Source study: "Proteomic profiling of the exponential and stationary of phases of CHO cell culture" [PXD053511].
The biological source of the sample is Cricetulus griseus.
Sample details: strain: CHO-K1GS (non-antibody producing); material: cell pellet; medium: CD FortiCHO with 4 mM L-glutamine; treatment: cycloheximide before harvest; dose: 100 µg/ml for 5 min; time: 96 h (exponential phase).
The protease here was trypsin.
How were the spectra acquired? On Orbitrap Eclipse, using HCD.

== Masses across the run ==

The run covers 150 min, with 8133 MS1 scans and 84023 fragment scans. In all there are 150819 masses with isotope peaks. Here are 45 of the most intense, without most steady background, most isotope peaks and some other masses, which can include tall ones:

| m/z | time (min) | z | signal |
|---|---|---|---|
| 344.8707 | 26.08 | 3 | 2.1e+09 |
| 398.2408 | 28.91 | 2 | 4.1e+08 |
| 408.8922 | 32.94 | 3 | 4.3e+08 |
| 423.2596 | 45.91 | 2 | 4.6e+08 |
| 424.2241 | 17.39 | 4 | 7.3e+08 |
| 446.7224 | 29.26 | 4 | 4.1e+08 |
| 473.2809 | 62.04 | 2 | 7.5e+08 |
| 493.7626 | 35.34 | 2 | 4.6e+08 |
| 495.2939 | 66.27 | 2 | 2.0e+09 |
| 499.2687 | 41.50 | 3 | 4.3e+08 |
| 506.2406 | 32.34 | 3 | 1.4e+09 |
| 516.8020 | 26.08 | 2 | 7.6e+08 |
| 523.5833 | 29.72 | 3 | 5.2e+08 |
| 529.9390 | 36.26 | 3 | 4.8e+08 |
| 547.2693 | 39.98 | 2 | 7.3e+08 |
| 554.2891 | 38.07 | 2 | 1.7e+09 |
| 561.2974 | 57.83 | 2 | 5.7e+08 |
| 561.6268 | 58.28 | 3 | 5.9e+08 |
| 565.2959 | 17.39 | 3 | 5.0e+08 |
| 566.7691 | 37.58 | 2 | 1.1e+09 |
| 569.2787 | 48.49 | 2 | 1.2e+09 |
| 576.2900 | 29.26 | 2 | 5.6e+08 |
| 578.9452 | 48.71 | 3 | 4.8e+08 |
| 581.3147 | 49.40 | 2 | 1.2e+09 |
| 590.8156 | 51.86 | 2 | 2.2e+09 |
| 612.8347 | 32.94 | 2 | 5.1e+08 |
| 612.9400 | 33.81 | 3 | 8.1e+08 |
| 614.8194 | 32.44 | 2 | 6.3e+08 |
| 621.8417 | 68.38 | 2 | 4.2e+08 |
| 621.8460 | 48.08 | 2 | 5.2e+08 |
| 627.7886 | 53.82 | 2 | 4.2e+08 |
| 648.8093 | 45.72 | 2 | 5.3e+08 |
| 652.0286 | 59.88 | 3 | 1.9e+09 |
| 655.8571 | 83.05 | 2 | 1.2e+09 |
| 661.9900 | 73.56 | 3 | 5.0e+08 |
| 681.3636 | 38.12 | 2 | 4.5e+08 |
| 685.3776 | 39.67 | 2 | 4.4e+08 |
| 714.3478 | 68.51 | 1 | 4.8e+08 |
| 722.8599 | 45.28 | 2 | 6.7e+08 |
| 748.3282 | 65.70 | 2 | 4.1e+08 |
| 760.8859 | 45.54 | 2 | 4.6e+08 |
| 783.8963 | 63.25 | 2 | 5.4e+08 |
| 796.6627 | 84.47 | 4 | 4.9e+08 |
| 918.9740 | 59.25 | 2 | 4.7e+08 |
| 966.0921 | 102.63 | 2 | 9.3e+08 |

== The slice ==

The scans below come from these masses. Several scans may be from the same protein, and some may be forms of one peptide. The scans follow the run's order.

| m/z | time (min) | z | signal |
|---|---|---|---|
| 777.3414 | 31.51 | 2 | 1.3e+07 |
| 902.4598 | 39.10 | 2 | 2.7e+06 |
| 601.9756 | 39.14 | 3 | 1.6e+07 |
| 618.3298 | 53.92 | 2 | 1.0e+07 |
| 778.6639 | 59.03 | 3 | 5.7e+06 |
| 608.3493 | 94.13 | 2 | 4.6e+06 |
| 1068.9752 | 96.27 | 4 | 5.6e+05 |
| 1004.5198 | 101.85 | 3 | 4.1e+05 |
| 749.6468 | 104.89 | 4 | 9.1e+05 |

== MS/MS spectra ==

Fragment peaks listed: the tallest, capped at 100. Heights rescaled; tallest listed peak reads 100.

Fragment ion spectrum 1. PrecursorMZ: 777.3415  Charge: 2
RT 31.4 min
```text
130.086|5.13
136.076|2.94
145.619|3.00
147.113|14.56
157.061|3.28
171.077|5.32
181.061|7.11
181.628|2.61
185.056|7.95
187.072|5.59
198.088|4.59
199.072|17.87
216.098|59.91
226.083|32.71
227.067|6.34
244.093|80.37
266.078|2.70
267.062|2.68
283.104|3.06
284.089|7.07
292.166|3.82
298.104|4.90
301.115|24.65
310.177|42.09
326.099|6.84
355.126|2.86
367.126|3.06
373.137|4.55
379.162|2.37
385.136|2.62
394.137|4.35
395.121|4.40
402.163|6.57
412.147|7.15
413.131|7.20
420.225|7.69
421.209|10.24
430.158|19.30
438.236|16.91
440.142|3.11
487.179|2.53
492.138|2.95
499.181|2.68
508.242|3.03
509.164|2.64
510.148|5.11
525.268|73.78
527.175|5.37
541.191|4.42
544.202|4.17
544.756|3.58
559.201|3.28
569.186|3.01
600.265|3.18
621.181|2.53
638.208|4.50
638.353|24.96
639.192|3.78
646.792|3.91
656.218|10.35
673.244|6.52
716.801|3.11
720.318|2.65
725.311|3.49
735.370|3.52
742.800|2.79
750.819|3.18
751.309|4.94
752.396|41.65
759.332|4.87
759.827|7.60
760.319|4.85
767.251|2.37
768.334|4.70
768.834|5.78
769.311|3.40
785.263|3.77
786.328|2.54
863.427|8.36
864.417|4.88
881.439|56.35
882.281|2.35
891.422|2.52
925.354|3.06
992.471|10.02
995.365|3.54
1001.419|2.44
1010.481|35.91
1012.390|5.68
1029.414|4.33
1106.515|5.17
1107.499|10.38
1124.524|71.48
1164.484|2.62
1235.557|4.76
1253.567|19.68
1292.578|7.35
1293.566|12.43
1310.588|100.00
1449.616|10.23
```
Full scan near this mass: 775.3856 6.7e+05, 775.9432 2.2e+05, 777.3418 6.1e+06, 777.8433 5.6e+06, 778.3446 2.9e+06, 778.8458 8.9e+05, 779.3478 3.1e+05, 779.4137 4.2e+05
Peak annotations:
130.086	y1-NH3
136.076	Imm-Y
147.113	y1
187.072	int. EG
216.098	a2
226.083	b2-H2O
227.067	b2-NH3
244.093	b2
283.104	b3-H2O
284.089	b3-NH3
292.166	y2-H2O
301.115	b3
310.177	y2
355.126	int. ENE-H2O
373.137	int. ENE
379.162	int. SQY
402.163	a4
412.147	b4-H2O
413.131	b4-NH3
420.225	y3-H2O
421.209	y3-NH3
430.158	b4
438.236	y3
487.179	int. NEEN
508.242	y4-NH3
525.268	y4
527.175	b5-NH3
544.202	b5
638.353	y5
646.792	y11-H2O^2
656.218	b6-NH3
673.244	b6
720.318	y12^2
735.370	y6-NH3
752.396	y6
768.334	precursor-H2O^2
768.834	precursor-NH3^2
785.263	b7-NH3
863.427	y7-H2O
864.417	y7-NH3
881.439	y7
992.471	y8-H2O
1001.419	a9
1010.481	y8
1012.390	b9-NH3
1029.414	b9
1106.515	y9-H2O
1107.499	y9-NH3
1124.524	y9
1235.557	y10-H2O
1253.567	y10
1292.578	y11-H2O
1293.566	y11-NH3
1310.588	y11
Suggested sequence: NEGENEENLSQYK
Conf.: high
Protein: Mitochondrial ribosomal protein S35 (A0A8C2MKH3)

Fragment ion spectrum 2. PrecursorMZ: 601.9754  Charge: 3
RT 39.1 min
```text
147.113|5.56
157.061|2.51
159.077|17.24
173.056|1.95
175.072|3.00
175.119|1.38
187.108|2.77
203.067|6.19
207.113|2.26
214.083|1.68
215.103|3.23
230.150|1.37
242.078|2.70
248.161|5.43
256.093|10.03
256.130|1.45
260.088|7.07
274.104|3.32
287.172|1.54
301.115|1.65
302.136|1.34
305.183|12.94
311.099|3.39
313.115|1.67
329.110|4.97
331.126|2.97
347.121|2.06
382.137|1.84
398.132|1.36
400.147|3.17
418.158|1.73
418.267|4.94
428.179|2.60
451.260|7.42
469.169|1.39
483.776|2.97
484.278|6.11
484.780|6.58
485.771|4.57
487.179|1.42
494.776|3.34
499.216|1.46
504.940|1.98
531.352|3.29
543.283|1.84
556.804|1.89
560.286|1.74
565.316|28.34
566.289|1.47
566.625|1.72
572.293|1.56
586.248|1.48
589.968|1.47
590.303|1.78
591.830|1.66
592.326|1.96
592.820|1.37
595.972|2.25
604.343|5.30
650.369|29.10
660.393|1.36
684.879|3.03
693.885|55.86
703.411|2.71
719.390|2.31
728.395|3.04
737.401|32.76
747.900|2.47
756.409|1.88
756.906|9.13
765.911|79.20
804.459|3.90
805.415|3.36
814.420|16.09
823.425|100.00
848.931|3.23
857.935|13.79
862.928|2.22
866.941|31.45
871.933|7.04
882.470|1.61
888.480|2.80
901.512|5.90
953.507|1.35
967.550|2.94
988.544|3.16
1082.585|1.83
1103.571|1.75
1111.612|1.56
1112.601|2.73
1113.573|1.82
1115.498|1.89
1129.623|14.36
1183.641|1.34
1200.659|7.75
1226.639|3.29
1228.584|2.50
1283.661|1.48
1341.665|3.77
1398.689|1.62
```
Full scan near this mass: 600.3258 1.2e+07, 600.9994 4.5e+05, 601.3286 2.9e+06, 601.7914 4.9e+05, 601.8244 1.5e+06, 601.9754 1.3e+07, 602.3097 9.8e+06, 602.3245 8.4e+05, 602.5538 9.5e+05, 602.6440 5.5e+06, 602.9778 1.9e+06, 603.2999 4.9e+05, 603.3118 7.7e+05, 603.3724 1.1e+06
Peak annotations:
147.113	y1
157.061	int. SS-H2O
159.077	b2
173.056	int. DG
175.072	int. SS
187.108	int. SV
203.067	int. SD
230.150	y2-H2O
242.078	int. SDG-H2O
248.161	y2
256.093	b3-H2O
256.130	int. APS
260.088	int. SDG
274.104	b3
287.172	y3-H2O
305.183	y3
313.115	b4-H2O
331.126	b4
347.121	int. SDGS
400.147	b5-H2O
418.158	b5
418.267	y4
487.179	b6-H2O
531.352	y5
556.804	y10-NH3^2
565.316	y10^2
586.248	b7-H2O
591.830	y11-H2O^2
592.326	y11-NH3^2
595.972	precursor-H2O^3
650.369	y12^2
660.393	y6
684.879	y13-H2O^2
693.885	y13^2
728.395	y14-H2O^2
737.401	y14^2
756.906	y15-H2O^2
765.911	y15^2
814.420	y16-H2O^2
823.425	y16^2
857.935	y17-H2O^2
866.941	y17^2
1111.612	y10-H2O
1112.601	y10-NH3
1129.623	y10
1183.641	y11-NH3
1200.659	y11
Suggested sequence: ASDGSSVAPSREELLGTK
Conf.: high
Protein: Mitochondrial ribosomal protein S35 (A0A8C2MKH3)

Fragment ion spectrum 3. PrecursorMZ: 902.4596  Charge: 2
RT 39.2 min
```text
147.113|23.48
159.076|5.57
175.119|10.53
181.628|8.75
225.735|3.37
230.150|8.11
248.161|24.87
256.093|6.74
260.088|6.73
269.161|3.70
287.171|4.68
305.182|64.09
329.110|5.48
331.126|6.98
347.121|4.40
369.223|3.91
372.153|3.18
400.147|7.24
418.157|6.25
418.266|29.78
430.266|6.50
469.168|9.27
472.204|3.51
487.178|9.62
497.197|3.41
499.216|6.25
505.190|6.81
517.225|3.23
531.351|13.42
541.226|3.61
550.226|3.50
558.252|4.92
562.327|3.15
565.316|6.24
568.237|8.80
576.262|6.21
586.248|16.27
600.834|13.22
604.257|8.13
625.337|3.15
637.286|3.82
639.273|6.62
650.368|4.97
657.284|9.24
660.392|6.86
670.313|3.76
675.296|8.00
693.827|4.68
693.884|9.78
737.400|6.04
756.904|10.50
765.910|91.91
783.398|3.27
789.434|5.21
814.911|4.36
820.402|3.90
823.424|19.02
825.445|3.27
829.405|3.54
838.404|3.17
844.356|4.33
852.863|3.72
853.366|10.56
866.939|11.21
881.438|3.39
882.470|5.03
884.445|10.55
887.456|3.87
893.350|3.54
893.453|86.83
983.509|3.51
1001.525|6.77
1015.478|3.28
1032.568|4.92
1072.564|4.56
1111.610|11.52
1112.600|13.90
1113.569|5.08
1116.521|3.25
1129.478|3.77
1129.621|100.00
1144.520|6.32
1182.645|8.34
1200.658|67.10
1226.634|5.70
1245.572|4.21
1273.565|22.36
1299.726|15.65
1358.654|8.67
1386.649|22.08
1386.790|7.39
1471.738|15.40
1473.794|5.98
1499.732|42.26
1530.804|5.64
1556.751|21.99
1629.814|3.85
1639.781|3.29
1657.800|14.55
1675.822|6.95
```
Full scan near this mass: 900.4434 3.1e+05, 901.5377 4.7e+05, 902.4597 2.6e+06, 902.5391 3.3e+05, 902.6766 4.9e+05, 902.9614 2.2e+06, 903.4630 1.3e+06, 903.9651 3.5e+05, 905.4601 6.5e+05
The same neutral mass as scan 2, at another charge and at about the same time. Shared peaks include scan 2's y10^2, y11, y12^2, y13^2, y14^2, y15^2, y16^2 and y17^2.
Peak annotations:
147.113	y1
159.076	b2
230.150	y2-H2O
248.161	y2
256.093	b3-H2O
260.088	int. SDG
287.171	y3-H2O
305.182	y3
331.126	b4
347.121	int. SDGS
400.147	b5-H2O
418.157	b5
418.266	y4
487.178	b6-H2O
505.190	b6
531.351	y5
565.316	y10^2
576.262	a7
586.248	b7-H2O
600.834	y11^2
604.257	b7
637.286	b13^2
650.368	y12^2
657.284	b8-H2O
660.392	y6
675.296	b8
693.827	b14^2
693.884	y13^2
737.400	y14^2
756.904	y15-H2O^2
765.910	y15^2
789.434	y7
814.911	y16-NH3^2
820.402	b17-H2O^2
823.424	y16^2
829.405	b17^2
866.939	y17^2
893.453	precursor-H2O^2
1015.478	b11
1032.568	y9
1111.610	y10-H2O
1112.600	y10-NH3
1116.521	a12
1129.621	y10
1144.520	b12
1182.645	y11-H2O
1200.658	y11
1245.572	a13
1273.565	b13
1299.726	y12
1358.654	a14
1386.649	b14
1471.738	a15
1473.794	y14
1499.732	b15
1530.804	y15
1556.751	b16
1629.814	a17
1639.781	b17-H2O
1657.800	b17
Suggested sequence: ASDGSSVAPSREELLGTK
Conf.: high
Protein: Mitochondrial ribosomal protein S35 (A0A8C2MKH3)

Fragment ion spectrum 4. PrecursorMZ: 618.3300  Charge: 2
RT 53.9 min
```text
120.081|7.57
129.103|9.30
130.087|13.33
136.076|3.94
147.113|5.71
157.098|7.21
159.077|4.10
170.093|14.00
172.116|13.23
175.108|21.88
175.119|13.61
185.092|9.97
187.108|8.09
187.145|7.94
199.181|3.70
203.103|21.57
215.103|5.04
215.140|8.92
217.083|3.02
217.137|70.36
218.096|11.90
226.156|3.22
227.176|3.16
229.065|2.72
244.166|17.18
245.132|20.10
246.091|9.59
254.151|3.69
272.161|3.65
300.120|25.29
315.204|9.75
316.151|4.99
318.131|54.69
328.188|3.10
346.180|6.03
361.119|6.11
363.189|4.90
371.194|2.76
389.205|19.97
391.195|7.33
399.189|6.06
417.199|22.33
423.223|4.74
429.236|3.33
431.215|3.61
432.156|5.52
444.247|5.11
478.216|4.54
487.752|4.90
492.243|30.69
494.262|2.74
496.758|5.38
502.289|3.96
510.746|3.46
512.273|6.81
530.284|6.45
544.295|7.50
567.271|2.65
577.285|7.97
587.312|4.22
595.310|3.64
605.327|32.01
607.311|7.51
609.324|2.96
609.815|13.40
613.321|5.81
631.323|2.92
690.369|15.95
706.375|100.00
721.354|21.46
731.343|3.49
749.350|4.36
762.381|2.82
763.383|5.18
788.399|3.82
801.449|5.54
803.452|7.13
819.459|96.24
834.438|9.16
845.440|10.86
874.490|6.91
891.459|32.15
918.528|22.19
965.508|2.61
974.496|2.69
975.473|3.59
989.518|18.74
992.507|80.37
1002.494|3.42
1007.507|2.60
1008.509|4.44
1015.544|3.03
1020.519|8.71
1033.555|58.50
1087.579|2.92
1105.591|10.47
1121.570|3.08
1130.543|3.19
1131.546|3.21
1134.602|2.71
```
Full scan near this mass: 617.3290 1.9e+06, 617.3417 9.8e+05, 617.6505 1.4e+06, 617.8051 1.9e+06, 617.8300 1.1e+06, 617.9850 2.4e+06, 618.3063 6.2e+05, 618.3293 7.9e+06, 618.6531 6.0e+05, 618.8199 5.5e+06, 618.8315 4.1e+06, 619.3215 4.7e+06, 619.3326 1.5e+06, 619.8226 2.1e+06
Peak annotations:
175.108	a2
175.119	y1
185.092	b2-H2O
187.108	int. DV-CO
187.145	int. LT-CO
203.103	b2
215.103	int. DV
215.140	int. LT
217.083	int. TD
300.120	b3-H2O
316.151	int. TDV
318.131	b3
328.188	int. DVL
389.205	a4
391.195	y3
399.189	b4-H2O
417.199	b4
429.236	int. TDVL
431.215	int. ITTD
492.243	y4
502.289	a5
512.273	b5-H2O
530.284	b5
587.312	y5-H2O
605.327	y5
609.324	precursor-H2O^2
609.815	precursor-NH3^2
613.321	b6-H2O
706.375	y6
801.449	y7-H2O
819.459	y7
918.528	y8
1015.544	y9-H2O
1033.555	y9
1134.602	y10
Suggested sequence: TTDVLTITTDR
Conf.: high
Protein: Mitochondrial ribosomal protein S35 (A0A8C2MKH3)
Probably mixed in: MLTGLNYEAPK, 2+, precursor 618.82. Ions: y1 147.113, y2 244.166, b2 245.132, y3 315.204, b3 346.180, y4 444.247, y5 607.311, y6 721.354, y7 834.438, y8 891.459, y9 992.507, y10 1105.591

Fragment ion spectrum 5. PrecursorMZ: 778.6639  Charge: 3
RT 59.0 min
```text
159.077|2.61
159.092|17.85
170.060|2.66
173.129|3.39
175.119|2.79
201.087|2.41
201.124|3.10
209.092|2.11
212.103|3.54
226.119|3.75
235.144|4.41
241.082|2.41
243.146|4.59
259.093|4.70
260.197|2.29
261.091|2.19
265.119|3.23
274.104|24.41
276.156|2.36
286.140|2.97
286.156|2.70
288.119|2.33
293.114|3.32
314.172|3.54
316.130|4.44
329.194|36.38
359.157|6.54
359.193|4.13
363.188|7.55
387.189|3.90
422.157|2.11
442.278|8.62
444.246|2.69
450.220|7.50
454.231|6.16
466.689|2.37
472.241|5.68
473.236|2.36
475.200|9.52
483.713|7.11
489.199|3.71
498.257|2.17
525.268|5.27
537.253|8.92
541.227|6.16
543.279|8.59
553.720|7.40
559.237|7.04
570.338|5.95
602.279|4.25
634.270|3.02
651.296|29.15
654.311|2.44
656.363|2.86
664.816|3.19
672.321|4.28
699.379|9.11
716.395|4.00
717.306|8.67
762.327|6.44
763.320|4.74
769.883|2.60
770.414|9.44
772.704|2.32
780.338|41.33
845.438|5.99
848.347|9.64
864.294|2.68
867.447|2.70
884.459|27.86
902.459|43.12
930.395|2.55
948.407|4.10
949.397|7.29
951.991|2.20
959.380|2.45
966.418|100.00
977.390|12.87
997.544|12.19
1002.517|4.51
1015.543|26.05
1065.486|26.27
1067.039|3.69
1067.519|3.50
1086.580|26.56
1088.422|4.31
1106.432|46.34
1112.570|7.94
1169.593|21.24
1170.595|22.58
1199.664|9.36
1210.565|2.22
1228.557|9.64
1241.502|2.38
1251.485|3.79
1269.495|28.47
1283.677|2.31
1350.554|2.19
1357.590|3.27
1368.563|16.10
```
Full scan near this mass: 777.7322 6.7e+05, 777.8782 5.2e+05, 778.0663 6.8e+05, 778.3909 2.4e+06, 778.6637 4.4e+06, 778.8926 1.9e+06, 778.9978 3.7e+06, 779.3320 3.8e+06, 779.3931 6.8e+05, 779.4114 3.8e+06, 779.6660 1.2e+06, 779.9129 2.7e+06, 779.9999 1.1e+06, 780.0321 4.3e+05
Peak annotations:
159.092	Imm-W
226.119	b2-NH3
241.082	int. EE-H2O
243.146	b2
259.093	int. EE
261.091	int. ME
265.119	int. EY-CO
276.156	y2
286.156	int. VW
293.114	int. EY
316.130	int. WE
359.157	b6^2
359.193	int. KTE
363.188	y3
422.157	int. EEY
450.220	y4
473.236	b4
475.200	y8-NH3^2
483.713	y8^2
489.199	b8^2
537.253	y5
553.720	b9^2
602.279	b5
634.270	y6-NH3
651.296	y6
717.306	b6
762.327	y7-H2O
780.338	y7
848.347	b7
948.407	y8-H2O
949.397	y8-NH3
959.380	b8-H2O
966.418	y8
977.390	b8
1065.486	y9
1088.422	b9-H2O
1106.432	b9
1228.557	y10
1241.502	a10
1251.485	b10-H2O
1269.495	b10
1350.554	b11-H2O
1357.590	y11
1368.563	b11
Suggested sequence: NKTEEDMEEYVWENSSSEK
Conf.: high
Protein: Mitochondrial ribosomal protein S35 (A0A8C2MKH3)
Probably mixed in: TGDLGDINAEQLPGR, 2+, precursor 778.39. Ions: b2 159.077, y1 175.119, b3 274.104, y3 329.194, b4 387.189, y4 442.278, b6 559.237, y5 570.338, b7 672.321, y6 699.379, y7 770.414, y8 884.459, y9 997.544, y10 1112.570, y11 1169.593

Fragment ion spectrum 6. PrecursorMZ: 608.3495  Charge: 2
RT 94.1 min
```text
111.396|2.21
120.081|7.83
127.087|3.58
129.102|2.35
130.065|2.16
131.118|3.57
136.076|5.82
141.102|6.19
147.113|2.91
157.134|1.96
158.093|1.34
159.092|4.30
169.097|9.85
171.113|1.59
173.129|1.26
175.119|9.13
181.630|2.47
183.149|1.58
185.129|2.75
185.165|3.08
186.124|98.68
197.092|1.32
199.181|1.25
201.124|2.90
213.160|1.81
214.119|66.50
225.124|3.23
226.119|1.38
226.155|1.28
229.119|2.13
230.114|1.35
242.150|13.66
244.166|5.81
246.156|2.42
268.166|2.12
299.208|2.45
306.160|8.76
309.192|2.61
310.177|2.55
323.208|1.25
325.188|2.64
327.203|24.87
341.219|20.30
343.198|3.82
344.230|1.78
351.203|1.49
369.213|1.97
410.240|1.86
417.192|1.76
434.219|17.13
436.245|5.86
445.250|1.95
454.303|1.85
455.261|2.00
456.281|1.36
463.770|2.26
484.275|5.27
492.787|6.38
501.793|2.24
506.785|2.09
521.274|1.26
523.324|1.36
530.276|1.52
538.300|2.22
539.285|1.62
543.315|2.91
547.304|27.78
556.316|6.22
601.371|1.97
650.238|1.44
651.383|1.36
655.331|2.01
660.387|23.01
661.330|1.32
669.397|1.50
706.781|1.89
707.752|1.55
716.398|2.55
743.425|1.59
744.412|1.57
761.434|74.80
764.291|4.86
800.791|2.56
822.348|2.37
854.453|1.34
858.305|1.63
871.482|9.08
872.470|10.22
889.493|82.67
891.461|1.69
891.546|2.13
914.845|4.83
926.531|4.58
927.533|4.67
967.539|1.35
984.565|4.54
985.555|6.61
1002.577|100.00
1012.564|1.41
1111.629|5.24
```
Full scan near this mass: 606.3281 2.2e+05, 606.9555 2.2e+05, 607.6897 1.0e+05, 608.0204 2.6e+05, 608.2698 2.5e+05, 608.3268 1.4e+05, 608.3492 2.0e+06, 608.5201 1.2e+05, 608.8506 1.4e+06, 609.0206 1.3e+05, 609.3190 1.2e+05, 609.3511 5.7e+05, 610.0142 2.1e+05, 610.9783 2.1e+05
Peak annotations:
158.093	y1-NH3
175.119	y1
185.165	int. VL-CO
186.124	a2
197.092	b2-NH3
213.160	int. VL
214.119	b2
230.114	int. QT
242.150	int. LQ
299.208	a3
306.160	y2
309.192	b3-H2O
310.177	b3-NH3
325.188	int. LQT-H2O
327.203	b3
341.219	int. VLQ
343.198	int. LQT
417.192	y3-NH3
434.219	y3
436.245	y7-H2O^2
445.250	y7^2
455.261	b4
456.281	int. LQTL
492.787	y8-H2O^2
501.793	y8^2
530.276	y4-NH3
538.300	b5-H2O
539.285	b5-NH3
547.304	y4
651.383	b6-H2O
660.387	y5
669.397	b6
743.425	y6-H2O
744.412	y6-NH3
761.434	y6
871.482	y7-H2O
872.470	y7-NH3
889.493	y7
984.565	y8-H2O
985.555	y8-NH3
1002.577	y8
Suggested sequence: NVLQTLLQMR
Conf.: high
Protein: Mitochondrial ribosomal protein S35 (A0A8C2MKH3)

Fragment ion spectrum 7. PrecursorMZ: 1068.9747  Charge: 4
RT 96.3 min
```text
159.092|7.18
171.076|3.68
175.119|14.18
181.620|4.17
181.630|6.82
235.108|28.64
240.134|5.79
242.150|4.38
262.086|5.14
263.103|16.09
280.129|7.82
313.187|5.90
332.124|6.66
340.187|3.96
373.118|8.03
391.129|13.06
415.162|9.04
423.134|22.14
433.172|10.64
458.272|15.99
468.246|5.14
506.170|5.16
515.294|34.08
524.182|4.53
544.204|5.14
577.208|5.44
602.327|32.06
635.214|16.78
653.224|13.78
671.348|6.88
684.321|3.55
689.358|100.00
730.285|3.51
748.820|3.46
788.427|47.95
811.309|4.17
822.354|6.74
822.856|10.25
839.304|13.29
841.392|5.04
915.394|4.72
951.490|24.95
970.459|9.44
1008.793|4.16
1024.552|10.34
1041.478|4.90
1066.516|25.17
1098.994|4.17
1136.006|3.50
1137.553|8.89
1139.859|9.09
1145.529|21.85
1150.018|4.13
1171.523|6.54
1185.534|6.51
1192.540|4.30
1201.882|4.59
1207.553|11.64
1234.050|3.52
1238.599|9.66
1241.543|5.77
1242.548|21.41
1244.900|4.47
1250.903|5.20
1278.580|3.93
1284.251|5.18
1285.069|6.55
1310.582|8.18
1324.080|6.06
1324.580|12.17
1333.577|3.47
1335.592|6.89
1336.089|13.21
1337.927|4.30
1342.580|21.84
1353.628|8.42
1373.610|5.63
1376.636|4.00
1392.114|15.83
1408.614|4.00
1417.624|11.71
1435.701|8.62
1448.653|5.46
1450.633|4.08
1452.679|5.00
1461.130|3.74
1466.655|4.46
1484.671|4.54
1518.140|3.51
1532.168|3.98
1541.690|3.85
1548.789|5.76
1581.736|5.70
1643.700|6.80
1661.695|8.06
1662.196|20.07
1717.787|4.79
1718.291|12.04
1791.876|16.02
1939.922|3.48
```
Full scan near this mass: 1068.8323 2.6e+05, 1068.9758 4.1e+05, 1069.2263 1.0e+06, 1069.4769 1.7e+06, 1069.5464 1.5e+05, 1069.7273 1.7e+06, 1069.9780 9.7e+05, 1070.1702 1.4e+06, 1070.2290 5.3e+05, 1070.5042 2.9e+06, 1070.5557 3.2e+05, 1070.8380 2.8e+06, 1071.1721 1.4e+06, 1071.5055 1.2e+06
Peak annotations:
159.092	Imm-W
175.119	y1
235.108	a2
240.134	int. PAA
262.086	int. C(+57.02)T
263.103	b2
340.187	int. PIE
373.118	int. C(+57.02)TE-H2O
391.129	int. C(+57.02)TE
423.134	b3
458.272	y4
468.246	int. PAALD
506.170	b4-H2O
515.294	y5
524.182	b4
577.208	int. C(+57.02)TEW
602.327	y6
635.214	b5-H2O
653.224	b5
671.348	y7-H2O
689.358	y7
788.427	y8
811.309	a6
839.304	b6
951.490	y9
1066.516	y10
1137.553	y11
1145.529	y31^3
1207.553	y32^3
1238.599	y12
1284.251	y34^3
1353.628	y13
1518.140	b25^2
1541.690	y27^2
1581.736	y15
1661.695	b28^2
1662.196	b28^2 M+1
1717.787	y31^2
1718.291	y31^2 M+1
1791.876	y17
Suggested sequence: DFC(+57.02)TEWPAALDTDEKC(+57.02)EEHFPIEVDTADYVSSGPSVR
Conf.: high
Protein: Mitochondrial ribosomal protein S35 (A0A8C2MKH3)

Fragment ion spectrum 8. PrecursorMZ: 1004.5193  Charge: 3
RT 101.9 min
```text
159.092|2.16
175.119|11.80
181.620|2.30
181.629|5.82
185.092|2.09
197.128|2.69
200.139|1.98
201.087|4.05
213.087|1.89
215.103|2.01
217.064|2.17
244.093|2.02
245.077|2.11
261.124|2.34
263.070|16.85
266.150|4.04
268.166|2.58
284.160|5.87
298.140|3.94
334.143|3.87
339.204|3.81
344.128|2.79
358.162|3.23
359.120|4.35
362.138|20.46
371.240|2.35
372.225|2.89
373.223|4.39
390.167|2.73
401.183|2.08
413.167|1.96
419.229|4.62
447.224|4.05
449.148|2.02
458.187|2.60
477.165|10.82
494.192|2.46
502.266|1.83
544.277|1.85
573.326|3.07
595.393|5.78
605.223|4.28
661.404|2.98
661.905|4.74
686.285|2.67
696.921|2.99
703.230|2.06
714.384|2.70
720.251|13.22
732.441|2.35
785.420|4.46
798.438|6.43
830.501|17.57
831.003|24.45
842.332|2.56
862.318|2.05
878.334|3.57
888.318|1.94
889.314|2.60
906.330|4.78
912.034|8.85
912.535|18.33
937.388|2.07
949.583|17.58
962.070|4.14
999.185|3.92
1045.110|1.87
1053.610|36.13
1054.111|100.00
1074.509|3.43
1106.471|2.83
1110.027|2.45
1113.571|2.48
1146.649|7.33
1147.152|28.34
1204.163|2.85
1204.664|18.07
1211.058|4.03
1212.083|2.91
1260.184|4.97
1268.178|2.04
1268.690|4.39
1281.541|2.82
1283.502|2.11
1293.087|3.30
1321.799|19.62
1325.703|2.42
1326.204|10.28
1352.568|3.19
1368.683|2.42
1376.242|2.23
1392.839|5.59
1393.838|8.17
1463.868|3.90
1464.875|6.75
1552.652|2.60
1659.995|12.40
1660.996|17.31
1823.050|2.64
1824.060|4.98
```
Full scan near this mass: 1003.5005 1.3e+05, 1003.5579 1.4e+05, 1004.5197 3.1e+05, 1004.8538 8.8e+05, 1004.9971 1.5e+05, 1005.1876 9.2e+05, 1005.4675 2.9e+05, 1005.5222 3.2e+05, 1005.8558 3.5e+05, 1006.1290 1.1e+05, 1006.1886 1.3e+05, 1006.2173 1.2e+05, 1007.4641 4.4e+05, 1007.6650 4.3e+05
Peak annotations:
159.092	Imm-W
175.119	y1
263.070	b2
266.150	int. PSV-H2O
268.166	int. PVA
284.160	int. PSV
298.140	b3-CH4SO
334.143	a3
339.204	int. PVAA
344.128	b3-H2O
359.120	int. DQD
362.138	b3
373.223	int. PFK
413.167	b4-CH4SO
447.224	int. PSVY
458.187	int. DVDQ
477.165	b4
544.277	int. PSVYP
595.393	y5
605.223	b5
661.404	y12^2
661.905	y12^2 M+1
696.921	y13^2
703.230	b6-NH3
720.251	b6
732.441	y14^2
830.501	y16^2
831.003	y16^2 M+1
842.332	b7-CH4SO
878.334	a7
888.318	b7-H2O
906.330	b7
912.034	y17^2
912.535	y17^2 M+1
949.583	y9
1053.610	y20^2
1146.649	y21^2
1204.163	y22^2
1321.799	y12
1325.703	y24^2
1392.839	y13
1393.838	y13 M+1
1463.868	y14
1464.875	y14 M+1
1659.995	y16
1660.996	y16 M+1
1823.050	y17
1824.060	y17 M+1
Suggested sequence: M(+15.99)DVDQDWPSVYPVAAPFKPSAVPLPIR
Conf.: high
Protein: Mitochondrial ribosomal protein S35 (A0A8C2MKH3)

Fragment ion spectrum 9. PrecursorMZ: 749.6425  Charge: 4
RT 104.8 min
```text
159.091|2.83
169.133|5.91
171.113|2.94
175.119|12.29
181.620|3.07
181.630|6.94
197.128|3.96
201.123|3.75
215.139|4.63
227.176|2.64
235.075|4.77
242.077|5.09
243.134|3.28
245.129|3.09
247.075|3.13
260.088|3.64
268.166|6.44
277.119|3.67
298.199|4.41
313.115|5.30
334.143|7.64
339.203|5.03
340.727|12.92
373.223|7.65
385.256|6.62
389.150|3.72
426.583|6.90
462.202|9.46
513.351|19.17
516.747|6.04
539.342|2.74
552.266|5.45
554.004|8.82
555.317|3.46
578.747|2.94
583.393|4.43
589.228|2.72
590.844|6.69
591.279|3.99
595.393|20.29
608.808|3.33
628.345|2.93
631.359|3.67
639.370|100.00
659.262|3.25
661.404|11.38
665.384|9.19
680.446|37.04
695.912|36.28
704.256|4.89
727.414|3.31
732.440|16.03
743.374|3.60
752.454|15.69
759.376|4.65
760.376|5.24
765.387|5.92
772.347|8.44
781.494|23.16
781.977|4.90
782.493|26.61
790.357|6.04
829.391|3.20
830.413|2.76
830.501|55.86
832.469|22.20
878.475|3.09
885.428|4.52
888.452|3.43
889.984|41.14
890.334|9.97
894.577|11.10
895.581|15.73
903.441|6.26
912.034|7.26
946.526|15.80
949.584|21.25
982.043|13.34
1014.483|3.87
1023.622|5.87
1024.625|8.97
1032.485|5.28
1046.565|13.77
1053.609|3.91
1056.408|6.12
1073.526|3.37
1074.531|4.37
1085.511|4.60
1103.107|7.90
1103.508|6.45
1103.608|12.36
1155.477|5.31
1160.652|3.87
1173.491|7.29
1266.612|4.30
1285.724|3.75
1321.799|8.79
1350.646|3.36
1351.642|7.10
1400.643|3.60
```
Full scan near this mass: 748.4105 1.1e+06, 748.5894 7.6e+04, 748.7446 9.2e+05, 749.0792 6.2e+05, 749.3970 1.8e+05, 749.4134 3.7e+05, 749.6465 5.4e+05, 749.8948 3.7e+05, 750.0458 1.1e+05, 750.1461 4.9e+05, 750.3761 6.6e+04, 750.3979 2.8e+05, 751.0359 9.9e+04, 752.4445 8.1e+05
Relative to scan 8, this peptide measures about 16.00 Da lighter. Shared peaks include scan 8's y5, y9, y12, y12^2, y14^2, y16^2, y17^2 and y20^2. Moved by the same mass: scan 8's b2 to 247.075, b5 to 589.228, b6 to 704.256, b7 to 890.334.
Peak annotations:
159.091	Imm-W
175.119	y1
247.075	b2
268.166	int. PVA
298.199	y5^2
339.203	int. PVAA
373.223	int. PFK
385.256	y3
539.342	y10^2
554.004	y16^3
589.228	b5
595.393	y5
628.345	int. PFKPSA
661.404	y12^2
704.256	b6
732.440	y14^2
781.977	y15^2
830.501	y16^2
890.334	b7
912.034	y17^2
949.584	y9
1053.609	y20^2
1056.408	b9-H2O
1155.477	b10-H2O
1173.491	b10
1321.799	y12
Suggested sequence: MDVDQDWPSVYPVAAPFKPSAVPLPIR
Conf.: fairly high
Protein: Mitochondrial ribosomal protein S35 (A0A8C2MKH3)
Probably mixed in: M(+15.99)SVQPTVSLGGFEITPPVVLR, 3+, precursor 748.41. Ions: b2 235.075, b3 334.143, b4 462.202, y5 583.393, y6 680.446, b7 759.376, y7 781.494, y8 894.577, y9 1023.622, b11 1073.526

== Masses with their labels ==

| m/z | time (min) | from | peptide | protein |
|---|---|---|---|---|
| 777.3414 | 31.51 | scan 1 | NEGENEENLSQYK | Mitochondrial ribosomal protein S35 (A0A8C2MKH3) |
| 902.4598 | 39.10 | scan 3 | ASDGSSVAPSREELLGTK | Mitochondrial ribosomal protein S35 (A0A8C2MKH3) |
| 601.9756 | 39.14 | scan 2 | ASDGSSVAPSREELLGTK | Mitochondrial ribosomal protein S35 (A0A8C2MKH3) |
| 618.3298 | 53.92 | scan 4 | TTDVLTITTDR | Mitochondrial ribosomal protein S35 (A0A8C2MKH3) |
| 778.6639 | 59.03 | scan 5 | NKTEEDMEEYVWENSSSEK | Mitochondrial ribosomal protein S35 (A0A8C2MKH3) |
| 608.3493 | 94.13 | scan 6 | NVLQTLLQMR | Mitochondrial ribosomal protein S35 (A0A8C2MKH3) |
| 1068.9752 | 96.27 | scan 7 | DFC(+57.02)TEWPAALDTDEKC(+57.02)EEHFPIEVDTADYVSSGPSVR | Mitochondrial ribosomal protein S35 (A0A8C2MKH3) |
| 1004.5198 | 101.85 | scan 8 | M(+15.99)DVDQDWPSVYPVAAPFKPSAVPLPIR | Mitochondrial ribosomal protein S35 (A0A8C2MKH3) |
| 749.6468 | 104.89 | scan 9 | MDVDQDWPSVYPVAAPFKPSAVPLPIR | Mitochondrial ribosomal protein S35 (A0A8C2MKH3) |

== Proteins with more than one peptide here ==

- Scans 1, 2, 3, 4, 5, 6, 7, 8 and 9: 7 peptides of Mitochondrial ribosomal protein S35 (A0A8C2MKH3). These scans cover residues 57-83, 125-161, 198-208, 239-285 and 299-311 of its 321 residues.